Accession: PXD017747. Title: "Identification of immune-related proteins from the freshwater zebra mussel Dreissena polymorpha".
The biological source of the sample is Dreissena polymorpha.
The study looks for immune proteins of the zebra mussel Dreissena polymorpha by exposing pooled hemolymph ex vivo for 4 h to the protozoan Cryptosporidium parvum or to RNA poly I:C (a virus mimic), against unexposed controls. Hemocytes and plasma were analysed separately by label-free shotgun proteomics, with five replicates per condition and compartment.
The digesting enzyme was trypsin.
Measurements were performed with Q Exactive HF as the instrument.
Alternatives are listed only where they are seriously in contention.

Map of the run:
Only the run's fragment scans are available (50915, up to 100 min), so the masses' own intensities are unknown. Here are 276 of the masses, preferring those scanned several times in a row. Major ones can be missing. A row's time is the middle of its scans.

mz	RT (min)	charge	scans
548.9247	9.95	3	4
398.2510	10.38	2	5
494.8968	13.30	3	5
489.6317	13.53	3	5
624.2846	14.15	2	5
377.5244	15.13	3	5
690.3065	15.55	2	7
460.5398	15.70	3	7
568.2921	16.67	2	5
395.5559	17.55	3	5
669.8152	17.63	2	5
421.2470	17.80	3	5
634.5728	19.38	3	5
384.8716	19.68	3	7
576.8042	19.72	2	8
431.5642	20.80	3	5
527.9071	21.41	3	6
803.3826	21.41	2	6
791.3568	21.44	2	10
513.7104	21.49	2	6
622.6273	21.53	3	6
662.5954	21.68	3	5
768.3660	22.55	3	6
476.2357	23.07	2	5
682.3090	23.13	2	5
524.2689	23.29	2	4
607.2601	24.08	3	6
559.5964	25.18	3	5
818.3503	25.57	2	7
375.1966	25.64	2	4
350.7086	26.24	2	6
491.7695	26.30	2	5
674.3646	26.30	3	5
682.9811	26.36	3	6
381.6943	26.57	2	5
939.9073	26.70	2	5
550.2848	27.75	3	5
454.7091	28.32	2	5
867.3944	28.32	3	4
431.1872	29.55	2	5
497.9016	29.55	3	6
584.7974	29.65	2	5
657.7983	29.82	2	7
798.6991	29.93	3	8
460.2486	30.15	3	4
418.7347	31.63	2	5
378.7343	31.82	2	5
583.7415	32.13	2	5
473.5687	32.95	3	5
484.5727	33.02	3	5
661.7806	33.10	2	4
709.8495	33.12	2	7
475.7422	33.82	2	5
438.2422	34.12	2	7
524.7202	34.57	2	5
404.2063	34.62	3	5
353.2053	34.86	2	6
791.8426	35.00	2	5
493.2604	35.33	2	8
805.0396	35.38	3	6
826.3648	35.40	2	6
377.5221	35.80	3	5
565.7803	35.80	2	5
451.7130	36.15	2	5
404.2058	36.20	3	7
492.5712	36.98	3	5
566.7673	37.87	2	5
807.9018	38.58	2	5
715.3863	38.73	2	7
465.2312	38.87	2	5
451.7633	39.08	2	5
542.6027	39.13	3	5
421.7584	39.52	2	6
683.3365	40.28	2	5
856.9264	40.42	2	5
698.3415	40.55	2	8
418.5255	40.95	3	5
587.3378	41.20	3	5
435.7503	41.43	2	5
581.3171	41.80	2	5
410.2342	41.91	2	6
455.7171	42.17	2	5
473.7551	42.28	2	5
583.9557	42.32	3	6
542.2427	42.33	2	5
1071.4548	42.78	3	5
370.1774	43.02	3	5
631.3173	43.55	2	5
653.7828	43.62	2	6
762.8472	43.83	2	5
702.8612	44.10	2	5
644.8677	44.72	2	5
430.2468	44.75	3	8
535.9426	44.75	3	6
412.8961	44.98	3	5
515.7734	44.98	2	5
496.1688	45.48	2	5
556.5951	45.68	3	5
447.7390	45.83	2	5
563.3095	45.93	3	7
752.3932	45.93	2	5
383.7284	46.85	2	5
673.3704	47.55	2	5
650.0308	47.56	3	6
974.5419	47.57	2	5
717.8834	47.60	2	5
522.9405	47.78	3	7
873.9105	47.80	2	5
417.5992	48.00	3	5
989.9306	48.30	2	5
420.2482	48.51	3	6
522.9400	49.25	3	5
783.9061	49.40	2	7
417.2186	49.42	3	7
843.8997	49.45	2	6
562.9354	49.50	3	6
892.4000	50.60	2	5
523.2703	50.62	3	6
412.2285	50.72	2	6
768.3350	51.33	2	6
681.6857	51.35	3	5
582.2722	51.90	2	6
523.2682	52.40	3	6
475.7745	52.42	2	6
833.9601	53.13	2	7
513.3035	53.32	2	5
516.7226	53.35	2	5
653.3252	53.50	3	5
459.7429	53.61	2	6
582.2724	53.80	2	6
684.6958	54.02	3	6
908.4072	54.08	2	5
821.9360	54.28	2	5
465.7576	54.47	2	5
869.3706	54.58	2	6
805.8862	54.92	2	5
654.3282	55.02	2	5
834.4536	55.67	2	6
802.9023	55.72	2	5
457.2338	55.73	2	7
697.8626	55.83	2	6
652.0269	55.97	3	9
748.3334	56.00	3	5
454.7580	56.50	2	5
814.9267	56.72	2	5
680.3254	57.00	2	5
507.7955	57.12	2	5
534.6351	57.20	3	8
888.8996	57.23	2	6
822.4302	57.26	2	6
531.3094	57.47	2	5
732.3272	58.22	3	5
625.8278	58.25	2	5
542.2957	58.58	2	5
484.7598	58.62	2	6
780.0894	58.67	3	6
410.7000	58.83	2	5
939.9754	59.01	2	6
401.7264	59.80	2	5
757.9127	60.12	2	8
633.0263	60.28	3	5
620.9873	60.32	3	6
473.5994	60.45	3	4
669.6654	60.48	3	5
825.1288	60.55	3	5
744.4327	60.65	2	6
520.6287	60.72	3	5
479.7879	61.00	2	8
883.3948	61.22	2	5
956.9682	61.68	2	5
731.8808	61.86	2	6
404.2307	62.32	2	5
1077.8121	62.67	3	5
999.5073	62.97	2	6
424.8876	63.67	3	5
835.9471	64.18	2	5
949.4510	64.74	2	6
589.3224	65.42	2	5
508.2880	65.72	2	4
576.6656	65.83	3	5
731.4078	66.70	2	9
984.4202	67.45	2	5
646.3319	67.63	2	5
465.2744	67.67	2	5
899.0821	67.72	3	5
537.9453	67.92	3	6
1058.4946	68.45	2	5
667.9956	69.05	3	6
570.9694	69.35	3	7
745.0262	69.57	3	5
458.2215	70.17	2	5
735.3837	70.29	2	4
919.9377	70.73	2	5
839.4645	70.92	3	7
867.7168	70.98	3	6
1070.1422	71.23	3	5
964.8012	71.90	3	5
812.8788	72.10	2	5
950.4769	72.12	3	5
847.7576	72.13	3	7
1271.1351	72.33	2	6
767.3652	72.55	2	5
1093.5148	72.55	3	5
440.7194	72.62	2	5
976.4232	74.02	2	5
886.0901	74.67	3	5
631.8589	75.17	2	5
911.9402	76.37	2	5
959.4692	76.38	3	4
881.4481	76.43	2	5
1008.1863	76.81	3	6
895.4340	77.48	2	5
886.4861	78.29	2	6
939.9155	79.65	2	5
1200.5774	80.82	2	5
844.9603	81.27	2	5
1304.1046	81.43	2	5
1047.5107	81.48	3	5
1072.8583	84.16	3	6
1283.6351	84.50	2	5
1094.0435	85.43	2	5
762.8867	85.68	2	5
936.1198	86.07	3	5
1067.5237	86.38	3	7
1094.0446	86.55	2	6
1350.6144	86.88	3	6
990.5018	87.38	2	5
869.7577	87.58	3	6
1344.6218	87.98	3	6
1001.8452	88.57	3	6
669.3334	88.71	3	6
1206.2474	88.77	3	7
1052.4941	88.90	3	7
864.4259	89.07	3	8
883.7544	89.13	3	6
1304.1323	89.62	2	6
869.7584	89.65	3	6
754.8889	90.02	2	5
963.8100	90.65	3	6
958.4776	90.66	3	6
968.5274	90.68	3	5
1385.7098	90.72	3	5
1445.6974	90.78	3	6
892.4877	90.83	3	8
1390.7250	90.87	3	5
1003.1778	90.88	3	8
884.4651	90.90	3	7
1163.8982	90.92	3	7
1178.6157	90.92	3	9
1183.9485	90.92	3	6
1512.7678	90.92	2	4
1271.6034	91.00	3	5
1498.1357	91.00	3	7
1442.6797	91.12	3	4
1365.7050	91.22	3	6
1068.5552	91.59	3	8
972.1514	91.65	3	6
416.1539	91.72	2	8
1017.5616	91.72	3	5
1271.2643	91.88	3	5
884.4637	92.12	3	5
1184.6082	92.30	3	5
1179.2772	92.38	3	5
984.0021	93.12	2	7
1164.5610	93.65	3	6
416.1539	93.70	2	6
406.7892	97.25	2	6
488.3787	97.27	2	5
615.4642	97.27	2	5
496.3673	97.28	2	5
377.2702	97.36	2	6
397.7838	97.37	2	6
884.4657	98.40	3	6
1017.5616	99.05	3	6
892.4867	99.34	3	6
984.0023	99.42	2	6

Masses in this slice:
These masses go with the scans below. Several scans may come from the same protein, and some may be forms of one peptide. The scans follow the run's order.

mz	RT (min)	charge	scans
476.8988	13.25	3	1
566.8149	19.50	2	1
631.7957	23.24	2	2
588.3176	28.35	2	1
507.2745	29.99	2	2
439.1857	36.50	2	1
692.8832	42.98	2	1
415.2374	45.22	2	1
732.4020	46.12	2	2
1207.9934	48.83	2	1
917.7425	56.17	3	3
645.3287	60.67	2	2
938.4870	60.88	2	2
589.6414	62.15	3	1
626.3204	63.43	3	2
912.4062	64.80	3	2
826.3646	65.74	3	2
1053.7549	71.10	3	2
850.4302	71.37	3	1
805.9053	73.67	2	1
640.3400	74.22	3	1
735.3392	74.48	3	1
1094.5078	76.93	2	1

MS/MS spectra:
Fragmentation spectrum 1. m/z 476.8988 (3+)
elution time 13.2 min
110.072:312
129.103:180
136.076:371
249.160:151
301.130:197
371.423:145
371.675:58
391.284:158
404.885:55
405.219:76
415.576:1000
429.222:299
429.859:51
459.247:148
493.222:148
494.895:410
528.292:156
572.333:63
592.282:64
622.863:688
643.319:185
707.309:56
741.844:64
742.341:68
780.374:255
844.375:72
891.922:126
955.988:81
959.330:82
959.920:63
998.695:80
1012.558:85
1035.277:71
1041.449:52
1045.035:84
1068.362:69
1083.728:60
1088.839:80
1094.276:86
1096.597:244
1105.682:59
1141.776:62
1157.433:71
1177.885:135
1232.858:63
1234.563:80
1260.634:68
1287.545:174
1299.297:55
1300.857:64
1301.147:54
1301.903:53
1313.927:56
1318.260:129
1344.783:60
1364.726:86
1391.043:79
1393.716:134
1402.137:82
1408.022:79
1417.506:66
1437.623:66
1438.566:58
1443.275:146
Sequence: not identified

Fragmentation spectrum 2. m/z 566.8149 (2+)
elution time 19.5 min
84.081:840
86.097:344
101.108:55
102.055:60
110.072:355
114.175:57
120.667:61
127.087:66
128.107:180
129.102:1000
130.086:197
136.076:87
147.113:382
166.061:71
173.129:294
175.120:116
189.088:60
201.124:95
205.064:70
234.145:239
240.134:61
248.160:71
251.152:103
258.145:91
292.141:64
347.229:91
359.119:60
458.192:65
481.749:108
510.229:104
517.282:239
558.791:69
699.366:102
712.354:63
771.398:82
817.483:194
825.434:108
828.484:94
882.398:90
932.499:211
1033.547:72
Sequence: VTDNEVKISK (0.99)
Assignments:
129.102 → y1-H2O
84.081 → imm. K-NH3
147.113 → y1
86.097 → imm. L/I
173.129 → a2
234.145 → y2
517.282 → y9++
932.499 → y8
130.086 → y1-NH3
817.483 → y7
201.124 → b2
347.229 → y3
1033.547 → y9
458.192 → DNEV internal
102.055 → imm. E
359.119 → DNE internal
101.108 → imm. K

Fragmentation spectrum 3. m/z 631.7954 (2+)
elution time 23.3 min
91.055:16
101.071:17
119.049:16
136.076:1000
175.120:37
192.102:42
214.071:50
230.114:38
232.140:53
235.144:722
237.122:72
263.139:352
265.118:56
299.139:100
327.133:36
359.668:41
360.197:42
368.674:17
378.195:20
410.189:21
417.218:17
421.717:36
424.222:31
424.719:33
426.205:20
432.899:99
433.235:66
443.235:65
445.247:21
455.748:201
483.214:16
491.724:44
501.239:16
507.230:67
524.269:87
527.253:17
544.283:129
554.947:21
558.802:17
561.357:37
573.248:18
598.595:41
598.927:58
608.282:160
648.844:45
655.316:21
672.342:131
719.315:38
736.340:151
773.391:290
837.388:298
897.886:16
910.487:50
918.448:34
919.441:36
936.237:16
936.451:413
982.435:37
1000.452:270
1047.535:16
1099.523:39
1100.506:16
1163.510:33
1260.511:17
Sequence: VYYTQTM[Oxidation]QGR (0.99)
Assignments:
136.076 → imm. Y
235.144 → a2
936.451 → y8-CH4SO
263.139 → b2
837.388 → y7
773.391 → y7-CH4SO
1000.452 → y8
608.282 → y5
736.340 → y6
672.342 → y6-CH4SO
544.283 → y5-CH4SO
299.139 → YY-CO internal
237.122 → YT-CO internal
507.230 → y4
443.235 → y4-CH4SO
265.118 → YT internal
232.140 → y2
491.724 → y8-H2O++
360.197 → y3
359.668 → y6-H2O++
1099.523 → y9-CH4SO
230.114 → TQ internal
719.315 → y6-NH3
982.435 → y8-H2O
175.120 → y1
327.133 → YY internal
1163.510 → y9
410.189 → y7-H2O++
655.316 → b5
426.205 → b3
573.248 → y9-H2O++
368.674 → y6++
101.071 → imm. Q
527.253 → b4

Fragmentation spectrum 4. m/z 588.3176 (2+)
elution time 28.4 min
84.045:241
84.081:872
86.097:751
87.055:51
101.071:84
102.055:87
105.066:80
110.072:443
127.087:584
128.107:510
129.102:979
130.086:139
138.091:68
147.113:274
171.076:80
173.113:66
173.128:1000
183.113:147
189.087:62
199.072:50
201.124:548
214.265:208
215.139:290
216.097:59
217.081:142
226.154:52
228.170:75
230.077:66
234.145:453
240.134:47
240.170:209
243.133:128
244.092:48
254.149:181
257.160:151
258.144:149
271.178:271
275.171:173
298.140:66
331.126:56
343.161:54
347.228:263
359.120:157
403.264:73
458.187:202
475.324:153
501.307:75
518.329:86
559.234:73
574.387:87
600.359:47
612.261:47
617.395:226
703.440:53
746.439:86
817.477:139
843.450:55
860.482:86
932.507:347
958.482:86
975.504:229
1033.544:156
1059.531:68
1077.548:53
Against scan 2, this peptide measures about 43.01 Da heavier. The peaks in common include that scan's b2, y1, y2 and y3. Shifted by that mass: that scan's y7 to 860.482, y8 to 975.504.
Sequence: VTDNEVK[Carbamyl]ISK (0.90)
Assignments:
173.128 → a2
129.102 → y1-H2O
84.081 → imm. K-NH3
86.097 → imm. L/I
201.124 → b2
234.145 → y2
147.113 → y1
347.228 → y3
84.045 → imm. E-H2O
975.504 → y8
617.395 → y5
458.187 → DNEV internal
359.120 → DNE internal
183.113 → b2-H2O
130.086 → y1-NH3
102.055 → imm. E
860.482 → y7
746.439 → y6
958.482 → y8-NH3
518.329 → y4
501.307 → y4-NH3
559.234 → b5
1059.531 → y9-NH3
298.140 → b3-H2O
331.126 → TDN internal
843.450 → y7-NH3
343.161 → NEV internal
87.055 → imm. N

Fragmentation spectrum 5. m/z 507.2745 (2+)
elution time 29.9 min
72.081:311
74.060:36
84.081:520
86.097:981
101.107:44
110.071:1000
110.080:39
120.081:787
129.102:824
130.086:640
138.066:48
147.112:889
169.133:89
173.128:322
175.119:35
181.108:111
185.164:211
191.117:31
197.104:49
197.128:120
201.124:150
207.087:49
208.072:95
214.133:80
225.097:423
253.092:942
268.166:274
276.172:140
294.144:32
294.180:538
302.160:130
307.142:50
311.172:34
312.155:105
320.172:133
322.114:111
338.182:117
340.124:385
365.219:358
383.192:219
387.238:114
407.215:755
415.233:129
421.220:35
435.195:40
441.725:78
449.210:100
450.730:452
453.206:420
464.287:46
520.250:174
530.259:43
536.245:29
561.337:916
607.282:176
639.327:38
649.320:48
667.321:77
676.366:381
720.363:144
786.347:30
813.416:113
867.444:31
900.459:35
Sequence: LSHDPVAFK (0.99)
Assignments:
110.071 → imm. H
86.097 → imm. L/I
253.092 → HD internal
561.337 → y5
147.112 → y1
129.102 → y1-H2O
120.081 → imm. F
407.215 → y7++
130.086 → y1-NH3
294.180 → y2
84.081 → imm. K-NH3
450.730 → y8++
225.097 → SH internal
453.206 → b4
340.124 → SHD internal
676.366 → y6
365.219 → y3
173.128 → a2
72.081 → imm. V
268.166 → PVA internal
383.192 → DPVA internal
201.124 → b2
720.363 → b7
276.172 → y2-H2O
320.172 → b3-H2O
415.233 → PVAF internal
197.128 → PV internal
338.182 → b3
813.416 → y7
322.114 → SHD-H2O internal
312.155 → DPV internal
449.210 → HDPV internal
169.133 → PV-CO internal
441.725 → y8-H2O++
207.087 → SH-H2O internal
197.104 → SH-CO internal
649.320 → b6
464.287 → y4
101.107 → imm. K
435.195 → b4-H2O
900.459 → y8
867.444 → b8

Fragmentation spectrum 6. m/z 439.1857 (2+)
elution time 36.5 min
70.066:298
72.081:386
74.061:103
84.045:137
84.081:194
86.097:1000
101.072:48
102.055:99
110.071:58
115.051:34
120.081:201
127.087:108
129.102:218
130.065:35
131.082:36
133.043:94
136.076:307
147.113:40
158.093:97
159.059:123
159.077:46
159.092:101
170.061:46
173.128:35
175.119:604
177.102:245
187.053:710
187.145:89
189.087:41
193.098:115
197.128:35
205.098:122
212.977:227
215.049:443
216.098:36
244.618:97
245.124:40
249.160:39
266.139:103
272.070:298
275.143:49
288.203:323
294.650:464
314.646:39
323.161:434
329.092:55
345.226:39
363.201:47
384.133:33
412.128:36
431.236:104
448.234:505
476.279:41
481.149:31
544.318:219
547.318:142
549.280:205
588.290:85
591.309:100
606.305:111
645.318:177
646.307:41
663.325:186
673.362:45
Sequence: C[Pyro-carbamidomethyl]AGGTC[Carbamidomethyl]IR (0.75)
Assignments:
86.097 → imm. L/I
187.053 → a2
175.119 → y1
448.234 → y3
294.650 → y5-H2O++
215.049 → b2
323.161 → y6-H2O++
288.203 → y2
272.070 → b3
549.280 → y4
663.325 → y6
645.318 → y6-H2O
606.305 → y5
74.061 → imm. T
266.139 → y4-H2O++
158.093 → y1-NH3
133.043 → imm. C(cam)
588.290 → y5-H2O
329.092 → b4
275.143 → y4++
159.077 → GT internal
131.082 → GT-CO internal
412.128 → b5-H2O
216.098 → GGT internal
115.051 → GG internal

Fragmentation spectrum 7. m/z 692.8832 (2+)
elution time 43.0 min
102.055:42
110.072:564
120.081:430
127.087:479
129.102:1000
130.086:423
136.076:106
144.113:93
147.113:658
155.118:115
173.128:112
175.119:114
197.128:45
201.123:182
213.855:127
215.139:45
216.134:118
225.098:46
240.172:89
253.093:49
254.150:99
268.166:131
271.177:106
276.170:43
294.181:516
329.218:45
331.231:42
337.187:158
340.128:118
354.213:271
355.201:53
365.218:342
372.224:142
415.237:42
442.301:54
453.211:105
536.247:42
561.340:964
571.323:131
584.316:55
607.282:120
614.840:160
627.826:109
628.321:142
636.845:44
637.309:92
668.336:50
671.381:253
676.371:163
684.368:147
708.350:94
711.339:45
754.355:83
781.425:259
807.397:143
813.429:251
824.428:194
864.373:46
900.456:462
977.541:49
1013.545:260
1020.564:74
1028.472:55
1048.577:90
Compared with scan 5, this peptide measures about 371.22 Da heavier. Shared peaks include scan 5's y1, y2, y3, y5, y6, y7 and y8. Shifted by that mass: scan 5's b4 to 824.428 (b7 here).
Sequence: [Carbamyl]-ISKLSHDPVAFK (0.65); ISK[Carbamyl]LSHDPVAFK (0.20)
The peaks do not settle the modification site.
Assignments for the first candidate:
129.102 → a1
561.340 → y5
147.113 → y1
110.072 → imm. H
294.181 → y2
900.456 → y8
120.081 → imm. F
130.086 → y1-NH3
365.218 → y3
354.213 → b3-H2O
1013.545 → y9
813.429 → y7
824.428 → b7
201.123 → LS internal
676.371 → y6
614.840 → y11++
684.368 → precursor-NH3++
807.397 → b7-NH3
372.224 → b3
571.323 → y10++
268.166 → PVA internal
216.134 → a2
340.128 → SHD internal
173.128 → LS-CO internal
453.211 → LSHD internal
355.201 → b6++
253.093 → HD internal
225.098 → SH internal
197.128 → PV internal
329.218 → SKL internal
276.170 → y2-H2O
415.237 → PVAF internal

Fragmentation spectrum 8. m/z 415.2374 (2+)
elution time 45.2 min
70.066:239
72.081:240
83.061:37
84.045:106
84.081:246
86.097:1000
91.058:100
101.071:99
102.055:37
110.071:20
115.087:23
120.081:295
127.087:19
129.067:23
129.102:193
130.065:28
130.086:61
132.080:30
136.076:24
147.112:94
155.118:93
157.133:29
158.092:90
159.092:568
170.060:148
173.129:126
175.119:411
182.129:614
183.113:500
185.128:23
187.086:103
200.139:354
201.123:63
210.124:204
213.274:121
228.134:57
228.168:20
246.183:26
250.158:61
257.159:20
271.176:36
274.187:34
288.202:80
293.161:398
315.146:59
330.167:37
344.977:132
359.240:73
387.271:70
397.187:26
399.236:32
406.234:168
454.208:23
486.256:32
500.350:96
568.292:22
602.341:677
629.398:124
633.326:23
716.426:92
Sequence: QVWGALR (0.55)
Assignments:
86.097 → imm. L/I
602.341 → y5
159.092 → imm. W
175.119 → y1
293.161 → y5-NH3++
200.139 → a2
72.081 → imm. V
210.124 → b2-H2O
406.234 → precursor-H2O++
84.045 → imm. Q-NH3
101.071 → a1
158.092 → y1-NH3
288.202 → y2
359.240 → y3
315.146 → WGA internal
228.134 → b2
271.176 → y2-NH3
399.236 → y4-NH3
157.133 → AL-CO internal
397.187 → b3-NH3
454.208 → b4-NH3
129.067 → GA internal
185.128 → AL internal
Probable second peptide in the scan: LSEILVR, 2+, precursor 415.26. Ions: b2 201.123, y2 274.187, b3 330.167, y3 387.271, y5 629.398, y6 716.426

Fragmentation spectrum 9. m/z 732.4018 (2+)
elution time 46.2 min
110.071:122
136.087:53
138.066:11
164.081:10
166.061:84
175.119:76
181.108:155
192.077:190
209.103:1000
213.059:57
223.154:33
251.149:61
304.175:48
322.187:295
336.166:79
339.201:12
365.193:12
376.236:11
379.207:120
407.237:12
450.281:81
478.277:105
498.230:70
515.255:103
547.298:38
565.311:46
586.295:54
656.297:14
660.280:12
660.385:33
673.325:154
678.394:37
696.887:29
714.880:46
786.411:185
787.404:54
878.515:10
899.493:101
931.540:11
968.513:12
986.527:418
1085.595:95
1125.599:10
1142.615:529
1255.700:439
Sequence: AHLGVSIISAPNER (0.99)
Assignments:
209.103 → b2
1142.615 → y11
1255.700 → y12
986.527 → y9
322.187 → b3
786.411 → y7
181.108 → a2
673.325 → y6
110.071 → imm. H
379.207 → b4
478.277 → b5
515.255 → y4
899.493 → y8
1085.595 → y10
450.281 → a5
175.119 → y1
498.230 → y4-NH3
251.149 → HL internal
586.295 → y5
304.175 → b3-H2O
565.311 → b6
547.298 → b6-H2O
678.394 → b7
223.154 → HL-CO internal
660.385 → b7-H2O
696.887 → y13++
656.297 → y6-NH3
407.237 → HLGV internal
968.513 → y9-H2O
931.540 → b10-H2O
878.515 → b9
1125.599 → y11-NH3

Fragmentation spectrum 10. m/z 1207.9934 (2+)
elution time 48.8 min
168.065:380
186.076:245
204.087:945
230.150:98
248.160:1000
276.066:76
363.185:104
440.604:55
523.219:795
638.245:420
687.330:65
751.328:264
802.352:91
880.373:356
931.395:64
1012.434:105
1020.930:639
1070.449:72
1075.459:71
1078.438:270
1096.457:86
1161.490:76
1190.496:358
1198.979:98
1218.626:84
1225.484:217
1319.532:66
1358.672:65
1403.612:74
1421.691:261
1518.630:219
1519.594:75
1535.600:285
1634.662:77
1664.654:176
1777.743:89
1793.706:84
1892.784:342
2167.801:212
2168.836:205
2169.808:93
Sequence: VC[Carbamidomethyl]N[Deamidated]GVRDC[Carbamidomethyl]LDETDELDC[Carbamidomethyl]DTK (0.98)
Assignments:
248.160 → y2
523.219 → y4
1020.930 → y17++
638.245 → y5
1190.496 → b10
880.373 → y7
1892.784 → b16
1535.600 → b13
1078.438 → y18++
751.328 → y6
1225.484 → y10
2167.801 → b18
1664.654 → b14
1012.434 → y17-NH3++
363.185 → y3
1198.979 → precursor-H2O++
230.150 → y2-H2O
802.352 → b7
1777.743 → b15
1096.457 → y9
276.066 → C[Carbamidomethyl]N[Deamidated] internal
1075.459 → b9
1319.532 → b11
687.330 → b6

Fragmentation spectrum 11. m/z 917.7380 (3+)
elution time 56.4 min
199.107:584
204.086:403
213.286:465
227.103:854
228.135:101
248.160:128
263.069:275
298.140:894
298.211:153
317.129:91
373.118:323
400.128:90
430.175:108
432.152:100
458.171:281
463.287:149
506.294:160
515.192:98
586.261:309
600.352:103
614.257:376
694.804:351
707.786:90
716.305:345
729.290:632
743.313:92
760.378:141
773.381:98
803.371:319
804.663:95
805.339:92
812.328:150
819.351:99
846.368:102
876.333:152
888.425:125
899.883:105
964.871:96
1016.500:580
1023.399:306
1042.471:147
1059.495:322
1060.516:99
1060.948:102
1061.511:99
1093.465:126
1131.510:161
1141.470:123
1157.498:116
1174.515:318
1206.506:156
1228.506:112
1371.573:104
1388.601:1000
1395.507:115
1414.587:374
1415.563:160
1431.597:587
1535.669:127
Sequence: no peptide assigned

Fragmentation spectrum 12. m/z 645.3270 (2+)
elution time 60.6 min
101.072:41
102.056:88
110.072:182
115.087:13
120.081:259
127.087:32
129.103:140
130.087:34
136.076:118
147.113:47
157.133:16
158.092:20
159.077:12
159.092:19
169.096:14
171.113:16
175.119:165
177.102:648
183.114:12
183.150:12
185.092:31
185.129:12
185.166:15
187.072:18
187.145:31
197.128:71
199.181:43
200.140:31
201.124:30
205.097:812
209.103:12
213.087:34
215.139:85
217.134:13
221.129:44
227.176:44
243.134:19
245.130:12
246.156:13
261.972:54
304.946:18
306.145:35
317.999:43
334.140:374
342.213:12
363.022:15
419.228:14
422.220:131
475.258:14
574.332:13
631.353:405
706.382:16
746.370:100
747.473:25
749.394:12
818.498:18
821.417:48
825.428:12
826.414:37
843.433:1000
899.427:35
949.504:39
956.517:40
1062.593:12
Sequence: GFEIPDGGSALAR (0.99)
Assignments:
843.433 → y9
205.097 → b2
177.102 → a2
631.353 → y7
334.140 → b3
120.081 → imm. F
175.119 → y1
422.220 → y9++
102.056 → imm. E
215.139 → EI-CO internal
956.517 → y10
306.145 → a3
213.087 → PD internal
185.092 → PD-CO internal
158.092 → y1-NH3
243.134 → EI internal
157.133 → AL-CO internal
246.156 → y2
574.332 → y6
185.129 → AL internal
825.428 → y9-H2O
159.077 → SA internal
342.213 → y3-NH3

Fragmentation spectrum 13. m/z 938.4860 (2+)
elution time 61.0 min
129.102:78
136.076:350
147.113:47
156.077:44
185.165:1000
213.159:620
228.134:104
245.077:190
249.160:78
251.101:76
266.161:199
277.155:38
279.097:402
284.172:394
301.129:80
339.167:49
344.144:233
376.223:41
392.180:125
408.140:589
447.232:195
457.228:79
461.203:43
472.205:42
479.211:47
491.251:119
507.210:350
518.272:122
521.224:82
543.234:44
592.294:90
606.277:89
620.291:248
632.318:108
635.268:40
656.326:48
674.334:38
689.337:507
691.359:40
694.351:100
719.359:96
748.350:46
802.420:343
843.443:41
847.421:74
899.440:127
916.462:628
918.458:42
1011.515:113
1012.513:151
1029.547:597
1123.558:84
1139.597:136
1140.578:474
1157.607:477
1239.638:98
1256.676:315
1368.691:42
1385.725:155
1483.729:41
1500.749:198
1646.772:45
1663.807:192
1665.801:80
Sequence: VIYDEVQLNLGNAYHK (0.99)
Assignments:
185.165 → a2
916.462 → y8
213.159 → b2
1029.547 → y9
408.140 → YDE internal
689.337 → y6
1157.607 → y10
1140.578 → y10-NH3
279.097 → YD internal
284.172 → y2
136.076 → imm. Y
507.210 → YDEV internal
802.420 → y7
1256.676 → y11
620.291 → b5
344.144 → DEV internal
266.161 → y2-H2O
1500.749 → y13
447.232 → y3
1663.807 → y14
245.077 → DE internal
1385.725 → y12
1012.513 → y9-NH3
899.440 → y8-NH3
392.180 → IYD internal
518.272 → y4
491.251 → b4
632.318 → y5
228.134 → VQ internal
1239.638 → y11-NH3
719.359 → b6
592.294 → a5
521.224 → IYDE internal
301.129 → YH internal
129.102 → y1-H2O
249.160 → IY-CO internal
251.101 → YD-CO internal
847.421 → b7
147.113 → y1
1646.772 → y14-NH3
472.205 → DEVQ internal
1368.691 → y12-NH3
1483.729 → y13-NH3
376.223 → b3
277.155 → IY internal

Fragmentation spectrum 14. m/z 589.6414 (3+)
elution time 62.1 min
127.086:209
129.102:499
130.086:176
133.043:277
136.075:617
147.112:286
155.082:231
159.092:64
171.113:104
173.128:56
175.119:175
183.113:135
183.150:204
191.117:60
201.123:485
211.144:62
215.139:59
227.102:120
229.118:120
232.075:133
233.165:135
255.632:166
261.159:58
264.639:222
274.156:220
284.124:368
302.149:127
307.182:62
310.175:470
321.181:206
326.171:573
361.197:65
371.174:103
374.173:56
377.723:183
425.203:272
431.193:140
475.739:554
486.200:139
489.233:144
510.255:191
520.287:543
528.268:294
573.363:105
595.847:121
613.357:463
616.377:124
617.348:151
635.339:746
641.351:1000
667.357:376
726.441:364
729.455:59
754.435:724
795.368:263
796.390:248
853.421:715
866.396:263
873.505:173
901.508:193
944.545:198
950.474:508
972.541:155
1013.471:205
Sequence: RHFSLLFAC[Carbamidomethyl]PIDYK (0.99)
Assignments:
641.351 → b5
635.339 → y5
754.435 → b6
136.075 → imm. Y
326.171 → PID internal
129.102 → y1-H2O
201.123 → SL internal
310.175 → y2
613.357 → a5
726.441 → a6
528.268 → b4
147.112 → y1
133.043 → imm. C(cam)
425.203 → y3
795.368 → y6
264.639 → b4++
321.181 → b5++
1013.471 → y8
183.150 → PI-CO internal
944.545 → a8
901.508 → b7
510.255 → b4-H2O
377.723 → b6++
130.086 → y1-NH3
873.505 → a7
255.632 → b4-H2O++
972.541 → b8
489.233 → PIDY internal
486.200 → C[Carbamidomethyl]PID internal
233.165 → LF-CO internal
183.113 → SL-H2O internal
232.075 → AC[Carbamidomethyl] internal
229.118 → ID internal
371.174 → C[Carbamidomethyl]PI internal
211.144 → PI internal
261.159 → LF internal
173.128 → SL-CO internal

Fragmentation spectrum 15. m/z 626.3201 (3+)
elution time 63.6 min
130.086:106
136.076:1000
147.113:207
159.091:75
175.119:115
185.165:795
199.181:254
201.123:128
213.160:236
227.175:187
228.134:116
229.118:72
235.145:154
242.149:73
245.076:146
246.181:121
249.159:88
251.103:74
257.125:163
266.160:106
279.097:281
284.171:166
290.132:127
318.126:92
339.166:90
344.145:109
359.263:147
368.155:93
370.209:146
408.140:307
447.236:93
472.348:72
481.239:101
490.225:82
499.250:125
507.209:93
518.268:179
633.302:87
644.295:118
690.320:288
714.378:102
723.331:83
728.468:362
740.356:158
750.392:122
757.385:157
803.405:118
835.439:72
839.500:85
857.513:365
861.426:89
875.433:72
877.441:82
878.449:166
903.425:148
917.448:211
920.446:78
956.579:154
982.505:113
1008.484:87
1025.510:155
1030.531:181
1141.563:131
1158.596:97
Compared with scan 13, this peptide measures about 0.98 Da heavier. The peaks in common include that scan's b2, y1, y2, y3 and y4. Shifted by that mass: that scan's y5 to 633.302, y6 to 690.320, y7 to 803.405, y8 to 917.448, y9 to 1030.531.
Sequence: VIYDEVQLNLGN[Deamidated]AYHK (0.99)
Assignments:
136.076 → imm. Y
185.165 → a2
408.140 → YDE internal
690.320 → y6
213.160 → b2
917.448 → y8
147.113 → y1
1030.531 → y9
518.268 → y4
284.171 → y2
1141.563 → y10-NH3
803.405 → y7
344.145 → DEV internal
130.086 → y1-NH3
266.160 → y2-H2O
1158.596 → y10
507.209 → YDEV internal
447.236 → y3
633.302 → y5

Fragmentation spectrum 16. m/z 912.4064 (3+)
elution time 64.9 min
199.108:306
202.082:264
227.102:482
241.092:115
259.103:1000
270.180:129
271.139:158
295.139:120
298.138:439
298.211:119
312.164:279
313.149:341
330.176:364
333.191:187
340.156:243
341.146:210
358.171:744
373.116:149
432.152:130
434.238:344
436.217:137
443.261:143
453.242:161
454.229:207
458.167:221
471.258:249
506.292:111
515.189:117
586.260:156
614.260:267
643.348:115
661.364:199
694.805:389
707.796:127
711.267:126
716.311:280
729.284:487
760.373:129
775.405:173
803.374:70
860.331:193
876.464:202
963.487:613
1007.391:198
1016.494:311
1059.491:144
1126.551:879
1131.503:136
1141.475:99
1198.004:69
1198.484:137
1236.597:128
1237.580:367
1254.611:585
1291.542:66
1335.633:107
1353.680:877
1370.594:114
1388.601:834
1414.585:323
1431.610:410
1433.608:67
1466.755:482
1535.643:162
Sequence: no reliable match

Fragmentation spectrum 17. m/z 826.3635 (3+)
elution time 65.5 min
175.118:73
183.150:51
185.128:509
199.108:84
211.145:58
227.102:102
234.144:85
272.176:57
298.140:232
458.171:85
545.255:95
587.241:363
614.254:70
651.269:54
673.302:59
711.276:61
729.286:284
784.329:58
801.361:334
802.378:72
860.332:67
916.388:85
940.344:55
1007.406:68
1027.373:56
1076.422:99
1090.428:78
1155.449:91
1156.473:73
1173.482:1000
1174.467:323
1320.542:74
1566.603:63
Sequence: ALLPEAC[Carbamidomethyl]GVDMFPC[Carbamidomethyl]DGAQC[Propionamide]HSK (0.70)
Assignments:
1173.482 → y10
185.128 → b2
587.241 → y10++
801.361 → y7
298.140 → PEA internal
227.102 → PE internal
1076.422 → y9
545.255 → y4
1155.449 → y10-H2O
234.144 → y2
916.388 → y8
458.171 → PEAC[Carbamidomethyl] internal
199.108 → PE-CO internal
1090.428 → y19++
1320.542 → y11
614.254 → PEAC[Carbamidomethyl]GV internal
1566.603 → y13
673.302 → y5
211.145 → LP internal
784.329 → y7-NH3
183.150 → LP-CO internal

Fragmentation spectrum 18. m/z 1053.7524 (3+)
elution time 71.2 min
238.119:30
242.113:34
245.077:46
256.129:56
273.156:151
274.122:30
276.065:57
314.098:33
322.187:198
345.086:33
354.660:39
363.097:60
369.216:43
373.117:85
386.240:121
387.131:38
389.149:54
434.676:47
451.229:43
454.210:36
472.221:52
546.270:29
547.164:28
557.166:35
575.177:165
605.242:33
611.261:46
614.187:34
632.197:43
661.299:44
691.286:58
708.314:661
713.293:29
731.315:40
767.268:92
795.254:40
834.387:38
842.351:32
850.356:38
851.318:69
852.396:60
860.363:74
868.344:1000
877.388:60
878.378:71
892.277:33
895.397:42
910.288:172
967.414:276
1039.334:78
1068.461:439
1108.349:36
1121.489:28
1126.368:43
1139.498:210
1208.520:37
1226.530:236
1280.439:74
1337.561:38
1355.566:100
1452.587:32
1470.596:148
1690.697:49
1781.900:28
Sequence: TK[Carbamyl]LC[Carbamidomethyl]DSFPDC[Carbamidomethyl]SDGYDESATVC[Carbamidomethyl]PC[Carbamidomethyl]EFR (0.90)
Assignments:
868.344 → y6
708.314 → y5
1068.461 → y8
967.414 → y7
1226.530 → y10
1139.498 → y9
322.187 → y2
575.177 → PDC[Carbamidomethyl]SD internal
273.156 → b2
1470.596 → y12
386.240 → b3
1355.566 → y11
373.117 → PDC[Carbamidomethyl] internal
878.378 → b7-NH3
851.318 → y6-NH3
363.097 → C[Carbamidomethyl]DS internal
877.388 → b7-H2O
691.286 → y5-NH3
276.065 → C[Carbamidomethyl]D internal
256.129 → b2-NH3
389.149 → LC[Carbamidomethyl]D internal
1690.697 → y14
434.676 → y6++
611.261 → y4
245.077 → DE internal
661.299 → b5
451.229 → y3
369.216 → b3-NH3
632.197 → PDC[Carbamidomethyl]SDG internal
895.397 → b7
354.660 → y5++
387.131 → PC[Carbamidomethyl]E internal
1337.561 → y11-H2O
1208.520 → y10-H2O
345.086 → C[Carbamidomethyl]DS-H2O internal
1452.587 → y12-H2O
274.122 → LC[Carbamidomethyl] internal
546.270 → b4
1121.489 → y9-H2O
547.164 → C[Carbamidomethyl]PC[Carbamidomethyl]E internal

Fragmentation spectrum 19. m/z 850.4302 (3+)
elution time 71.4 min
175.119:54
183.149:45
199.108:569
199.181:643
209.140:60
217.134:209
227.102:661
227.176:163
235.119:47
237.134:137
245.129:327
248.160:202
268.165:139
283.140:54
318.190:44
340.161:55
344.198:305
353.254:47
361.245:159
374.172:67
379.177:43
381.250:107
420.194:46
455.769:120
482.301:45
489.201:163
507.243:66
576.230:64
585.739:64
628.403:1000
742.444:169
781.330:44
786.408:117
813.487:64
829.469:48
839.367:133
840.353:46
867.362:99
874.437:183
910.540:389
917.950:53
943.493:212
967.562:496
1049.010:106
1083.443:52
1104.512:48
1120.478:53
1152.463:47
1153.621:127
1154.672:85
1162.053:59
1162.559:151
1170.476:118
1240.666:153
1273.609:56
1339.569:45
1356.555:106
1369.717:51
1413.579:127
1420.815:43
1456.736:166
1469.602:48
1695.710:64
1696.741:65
Sequence: IIPEFDSPGHSESWGPANPGLLTK (0.99)
Assignments:
628.403 → y6
227.102 → PE internal
199.181 → a2
199.108 → PE-CO internal
967.562 → y10
910.540 → y9
248.160 → y2
874.437 → y17++
742.444 → y7
1456.736 → y14
227.176 → b2
489.201 → PEFD internal
361.245 → y3
1240.666 → y12
1162.559 → b11-H2O
268.165 → PGL internal
1153.621 → y11
455.769 → y9++
381.250 → PGLL internal
1049.010 → y20++
374.172 → PEF internal
813.487 → y8
576.230 → PEFDS internal
1162.053 → y22++
340.161 → GPAN internal
283.140 → PAN internal
917.950 → y18++
1369.717 → y13
1104.512 → y21-H2O++
482.301 → PGLLT internal

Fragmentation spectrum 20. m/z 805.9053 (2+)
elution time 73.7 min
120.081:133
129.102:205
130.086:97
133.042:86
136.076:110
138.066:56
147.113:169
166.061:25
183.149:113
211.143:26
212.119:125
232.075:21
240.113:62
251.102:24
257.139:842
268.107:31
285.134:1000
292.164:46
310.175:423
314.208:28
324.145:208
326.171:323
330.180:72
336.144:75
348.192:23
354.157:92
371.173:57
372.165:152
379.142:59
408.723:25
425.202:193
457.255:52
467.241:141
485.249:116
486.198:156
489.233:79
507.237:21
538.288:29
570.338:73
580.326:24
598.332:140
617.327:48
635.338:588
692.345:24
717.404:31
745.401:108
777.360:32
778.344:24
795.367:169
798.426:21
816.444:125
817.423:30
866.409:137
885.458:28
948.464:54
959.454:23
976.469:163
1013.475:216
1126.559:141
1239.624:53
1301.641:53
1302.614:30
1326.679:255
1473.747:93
Relative to scan 14, the neutral mass is about 156.11 Da lighter. The peaks in common include scan 14's y1, y2, y3, y5, y6 and y8. Moved by the same mass: scan 14's b4 to 372.165 (b3 here), b5 to 485.249 (b4 here), b6 to 598.332 (b5 here), b7 to 745.401 (b6 here), b8 to 816.444 (b7 here).
Sequence: HFSLLFAC[Carbamidomethyl]PIDYK (0.99)
Assignments:
285.134 → b2
257.139 → a2
635.338 → y5
310.175 → y2
326.171 → PID internal
1326.679 → y11
1013.475 → y8
129.102 → y1-H2O
425.202 → y3
147.113 → y1
795.367 → y6
976.469 → b8
486.198 → C[Carbamidomethyl]PID internal
372.165 → b3
467.241 → b4-H2O
1126.559 → y9
598.332 → b5
866.409 → y7
120.081 → imm. F
816.444 → b7
485.249 → b4
183.149 → PI-CO internal
136.076 → imm. Y
745.401 → b6
130.086 → y1-NH3
1473.747 → y12
354.157 → b3-H2O
133.042 → imm. C(cam)
489.233 → PIDY internal
570.338 → a5
330.180 → FSL-H2O internal
379.142 → FAC[Carbamidomethyl] internal
371.173 → C[Carbamidomethyl]PI internal
1301.641 → b11
457.255 → a4
617.327 → y5-H2O
292.164 → y2-H2O
777.360 → y6-H2O
717.404 → a6
538.288 → y4
314.208 → SLL internal
211.143 → PI internal
408.723 → b7++
580.326 → b5-H2O
778.344 → y6-NH3
348.192 → FSL internal
798.426 → b7-H2O
232.075 → AC[Carbamidomethyl] internal
507.237 → y8++

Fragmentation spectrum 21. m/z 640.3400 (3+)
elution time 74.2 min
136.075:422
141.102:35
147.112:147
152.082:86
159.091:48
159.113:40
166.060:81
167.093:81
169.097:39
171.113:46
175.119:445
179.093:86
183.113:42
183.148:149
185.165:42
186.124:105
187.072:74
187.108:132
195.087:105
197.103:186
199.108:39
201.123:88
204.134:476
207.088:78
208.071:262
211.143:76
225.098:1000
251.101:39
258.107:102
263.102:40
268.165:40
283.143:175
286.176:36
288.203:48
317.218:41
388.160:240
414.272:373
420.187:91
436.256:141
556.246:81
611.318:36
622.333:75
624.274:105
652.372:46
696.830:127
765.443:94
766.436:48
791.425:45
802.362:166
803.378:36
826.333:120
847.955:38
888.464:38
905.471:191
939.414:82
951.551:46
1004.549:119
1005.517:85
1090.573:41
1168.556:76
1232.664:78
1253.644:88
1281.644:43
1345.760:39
Sequence: none found

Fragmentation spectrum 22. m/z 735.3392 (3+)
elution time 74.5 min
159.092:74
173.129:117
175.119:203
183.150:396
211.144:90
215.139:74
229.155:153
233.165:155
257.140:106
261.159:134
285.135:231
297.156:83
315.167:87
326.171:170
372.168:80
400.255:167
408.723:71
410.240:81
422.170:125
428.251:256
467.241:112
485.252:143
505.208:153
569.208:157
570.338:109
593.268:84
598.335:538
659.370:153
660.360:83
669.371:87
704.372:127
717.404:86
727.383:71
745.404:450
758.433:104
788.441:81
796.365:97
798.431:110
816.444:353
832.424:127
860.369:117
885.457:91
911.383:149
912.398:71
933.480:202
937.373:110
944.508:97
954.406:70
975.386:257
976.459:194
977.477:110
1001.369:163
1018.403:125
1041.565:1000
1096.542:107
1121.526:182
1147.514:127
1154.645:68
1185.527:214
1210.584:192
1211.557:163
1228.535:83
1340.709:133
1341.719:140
Against scan 20, the neutral mass is about 593.20 Da heavier. The peaks in common include that scan's b2, b3, b4, b5, b6, b7, b7++ and b8. Moved by the same mass: scan 20's y3 to 1018.403 (y7 here), y5 to 1228.535 (y9 here).
Sequence: HFSLLFAC[Carbamidomethyl]PIDYK[Carbamyl]M[Oxidation]C[Carbamidomethyl]DK (0.85)
Assignments:
598.335 → b5
745.404 → b6
816.444 → b7
285.135 → b2
976.459 → b8
326.171 → PID internal
1001.369 → y7-NH3
569.208 → y4
505.208 → y4-CH4SO
485.252 → b4
1018.403 → y7
422.170 → y3
860.369 → y13++
467.241 → b4-H2O
798.431 → b7-H2O
570.338 → a5
257.140 → a2
717.404 → a6
1228.535 → y9
788.441 → a7
372.168 → b3
408.723 → b7++
727.383 → b6-H2O

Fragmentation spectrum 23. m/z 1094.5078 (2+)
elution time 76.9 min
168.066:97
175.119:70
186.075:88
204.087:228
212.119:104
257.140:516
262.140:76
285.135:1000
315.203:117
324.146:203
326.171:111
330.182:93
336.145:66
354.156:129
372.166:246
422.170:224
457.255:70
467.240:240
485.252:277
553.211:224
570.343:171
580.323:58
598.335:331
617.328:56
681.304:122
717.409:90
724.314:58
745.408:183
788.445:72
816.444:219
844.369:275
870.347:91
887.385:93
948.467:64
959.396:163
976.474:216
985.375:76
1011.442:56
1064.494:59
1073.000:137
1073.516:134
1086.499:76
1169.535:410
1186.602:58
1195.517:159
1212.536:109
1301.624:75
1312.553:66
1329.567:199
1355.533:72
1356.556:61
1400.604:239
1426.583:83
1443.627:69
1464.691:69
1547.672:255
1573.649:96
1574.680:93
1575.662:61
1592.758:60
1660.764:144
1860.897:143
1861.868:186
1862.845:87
Against scan 22, this peptide measures about 15.99 Da lighter. The peaks in common include scan 22's b2, b3, b4, b5, b6, b7, b8 and y3. Moved by the same mass: that scan's y4 to 553.211, y9 to 1212.536.
Sequence: HFSLLFAC[Carbamidomethyl]PIDYK[Carbamyl]MC[Carbamidomethyl]DK (0.90)
Assignments:
285.135 → b2
257.140 → a2
598.335 → b5
485.252 → b4
372.166 → b3
467.240 → b4-H2O
422.170 → y3
553.211 → y4
816.444 → b7
976.474 → b8
745.408 → b6
570.343 → a5
1195.517 → y9-NH3
1073.516 → b9
354.156 → b3-H2O
326.171 → PID internal
1212.536 → y9
1573.649 → y12-NH3
887.385 → y6
870.347 → y6-NH3
717.409 → a6
1426.583 → y11-NH3
262.140 → y2
985.375 → y7-NH3
1301.624 → b11
788.445 → a7
1355.533 → y10-NH3
457.255 → a4
1443.627 → y11
1464.691 → b12
580.323 → b5-H2O
1186.602 → b10
724.314 → y5

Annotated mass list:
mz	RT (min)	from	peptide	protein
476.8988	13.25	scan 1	unlabelled	-
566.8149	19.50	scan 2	VTDNEVKISK	C1q domain-containing protein (A0A9D4EUZ5)
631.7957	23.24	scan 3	VYYTQTM[Oxidation]QGR	C1q domain-containing protein (A0A9D4EUZ5)
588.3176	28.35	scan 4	VTDNEVK[Carbamyl]ISK	C1q domain-containing protein (A0A9D4EUZ5)
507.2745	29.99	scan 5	LSHDPVAFK	C1q domain-containing protein (A0A9D4EUZ5)
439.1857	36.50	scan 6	C[Pyro-carbamidomethyl]AGGTC[Carbamidomethyl]IR (uncertain)	C1q domain-containing protein (A0A9D4EUZ5), if the peptide is right
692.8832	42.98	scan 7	[Carbamyl]-ISKLSHDPVAFK (site uncertain)	C1q domain-containing protein (A0A9D4EUZ5)
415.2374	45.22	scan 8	QVWGALR (uncertain)	Beta-hexosaminidase (A0A9D4MGN2), if the peptide is right
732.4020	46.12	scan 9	AHLGVSIISAPNER	C1q domain-containing protein (A0A9D4EUZ5)
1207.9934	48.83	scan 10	VC[Carbamidomethyl]N[Deamidated]GVRDC[Carbamidomethyl]LDETDELDC[Carbamidomethyl]DTK	C1q domain-containing protein (A0A9D4EUZ5)
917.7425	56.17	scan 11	unlabelled	-
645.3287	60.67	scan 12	GFEIPDGGSALAR	a variant or close relative of C1q domain-containing protein (A0A9D4EUZ5)
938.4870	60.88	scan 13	VIYDEVQLNLGNAYHK	C1q domain-containing protein (A0A9D4EUZ5)
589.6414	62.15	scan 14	RHFSLLFAC[Carbamidomethyl]PIDYK	C1q domain-containing protein (A0A9D4EUZ5)
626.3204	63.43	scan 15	VIYDEVQLNLGN[Deamidated]AYHK	C1q domain-containing protein (A0A9D4EUZ5)
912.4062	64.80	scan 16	unlabelled	-
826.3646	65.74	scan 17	ALLPEAC[Carbamidomethyl]GVDMFPC[Carbamidomethyl]DGAQC[Propionamide]HSK (uncertain)	C1q domain-containing protein (A0A9D4EUZ5), if the peptide is right
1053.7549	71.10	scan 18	TK[Carbamyl]LC[Carbamidomethyl]DSFPDC[Carbamidomethyl]SDGYDESATVC[Carbamidomethyl]PC[Carbamidomethyl]EFR	C1q domain-containing protein (A0A9D4EUZ5)
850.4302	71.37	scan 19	IIPEFDSPGHSESWGPANPGLLTK	Beta-hexosaminidase (A0A9D4MGN2)
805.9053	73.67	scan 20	HFSLLFAC[Carbamidomethyl]PIDYK	C1q domain-containing protein (A0A9D4EUZ5)
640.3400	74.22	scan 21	unlabelled	-
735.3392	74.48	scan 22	HFSLLFAC[Carbamidomethyl]PIDYK[Carbamyl]M[Oxidation]C[Carbamidomethyl]DK	C1q domain-containing protein (A0A9D4EUZ5)
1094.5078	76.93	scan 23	HFSLLFAC[Carbamidomethyl]PIDYK[Carbamyl]MC[Carbamidomethyl]DK	C1q domain-containing protein (A0A9D4EUZ5)

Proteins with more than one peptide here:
- Scans 2, 3, 4, 5, 7, 9, 10, 12, 13, 14, 15, 18, 20, 22 and 23: 12 peptides of C1q domain-containing protein (DPMN_163973, A0A9D4EUZ5) or of its close relatives. Scans 6 and 17 may belong here too.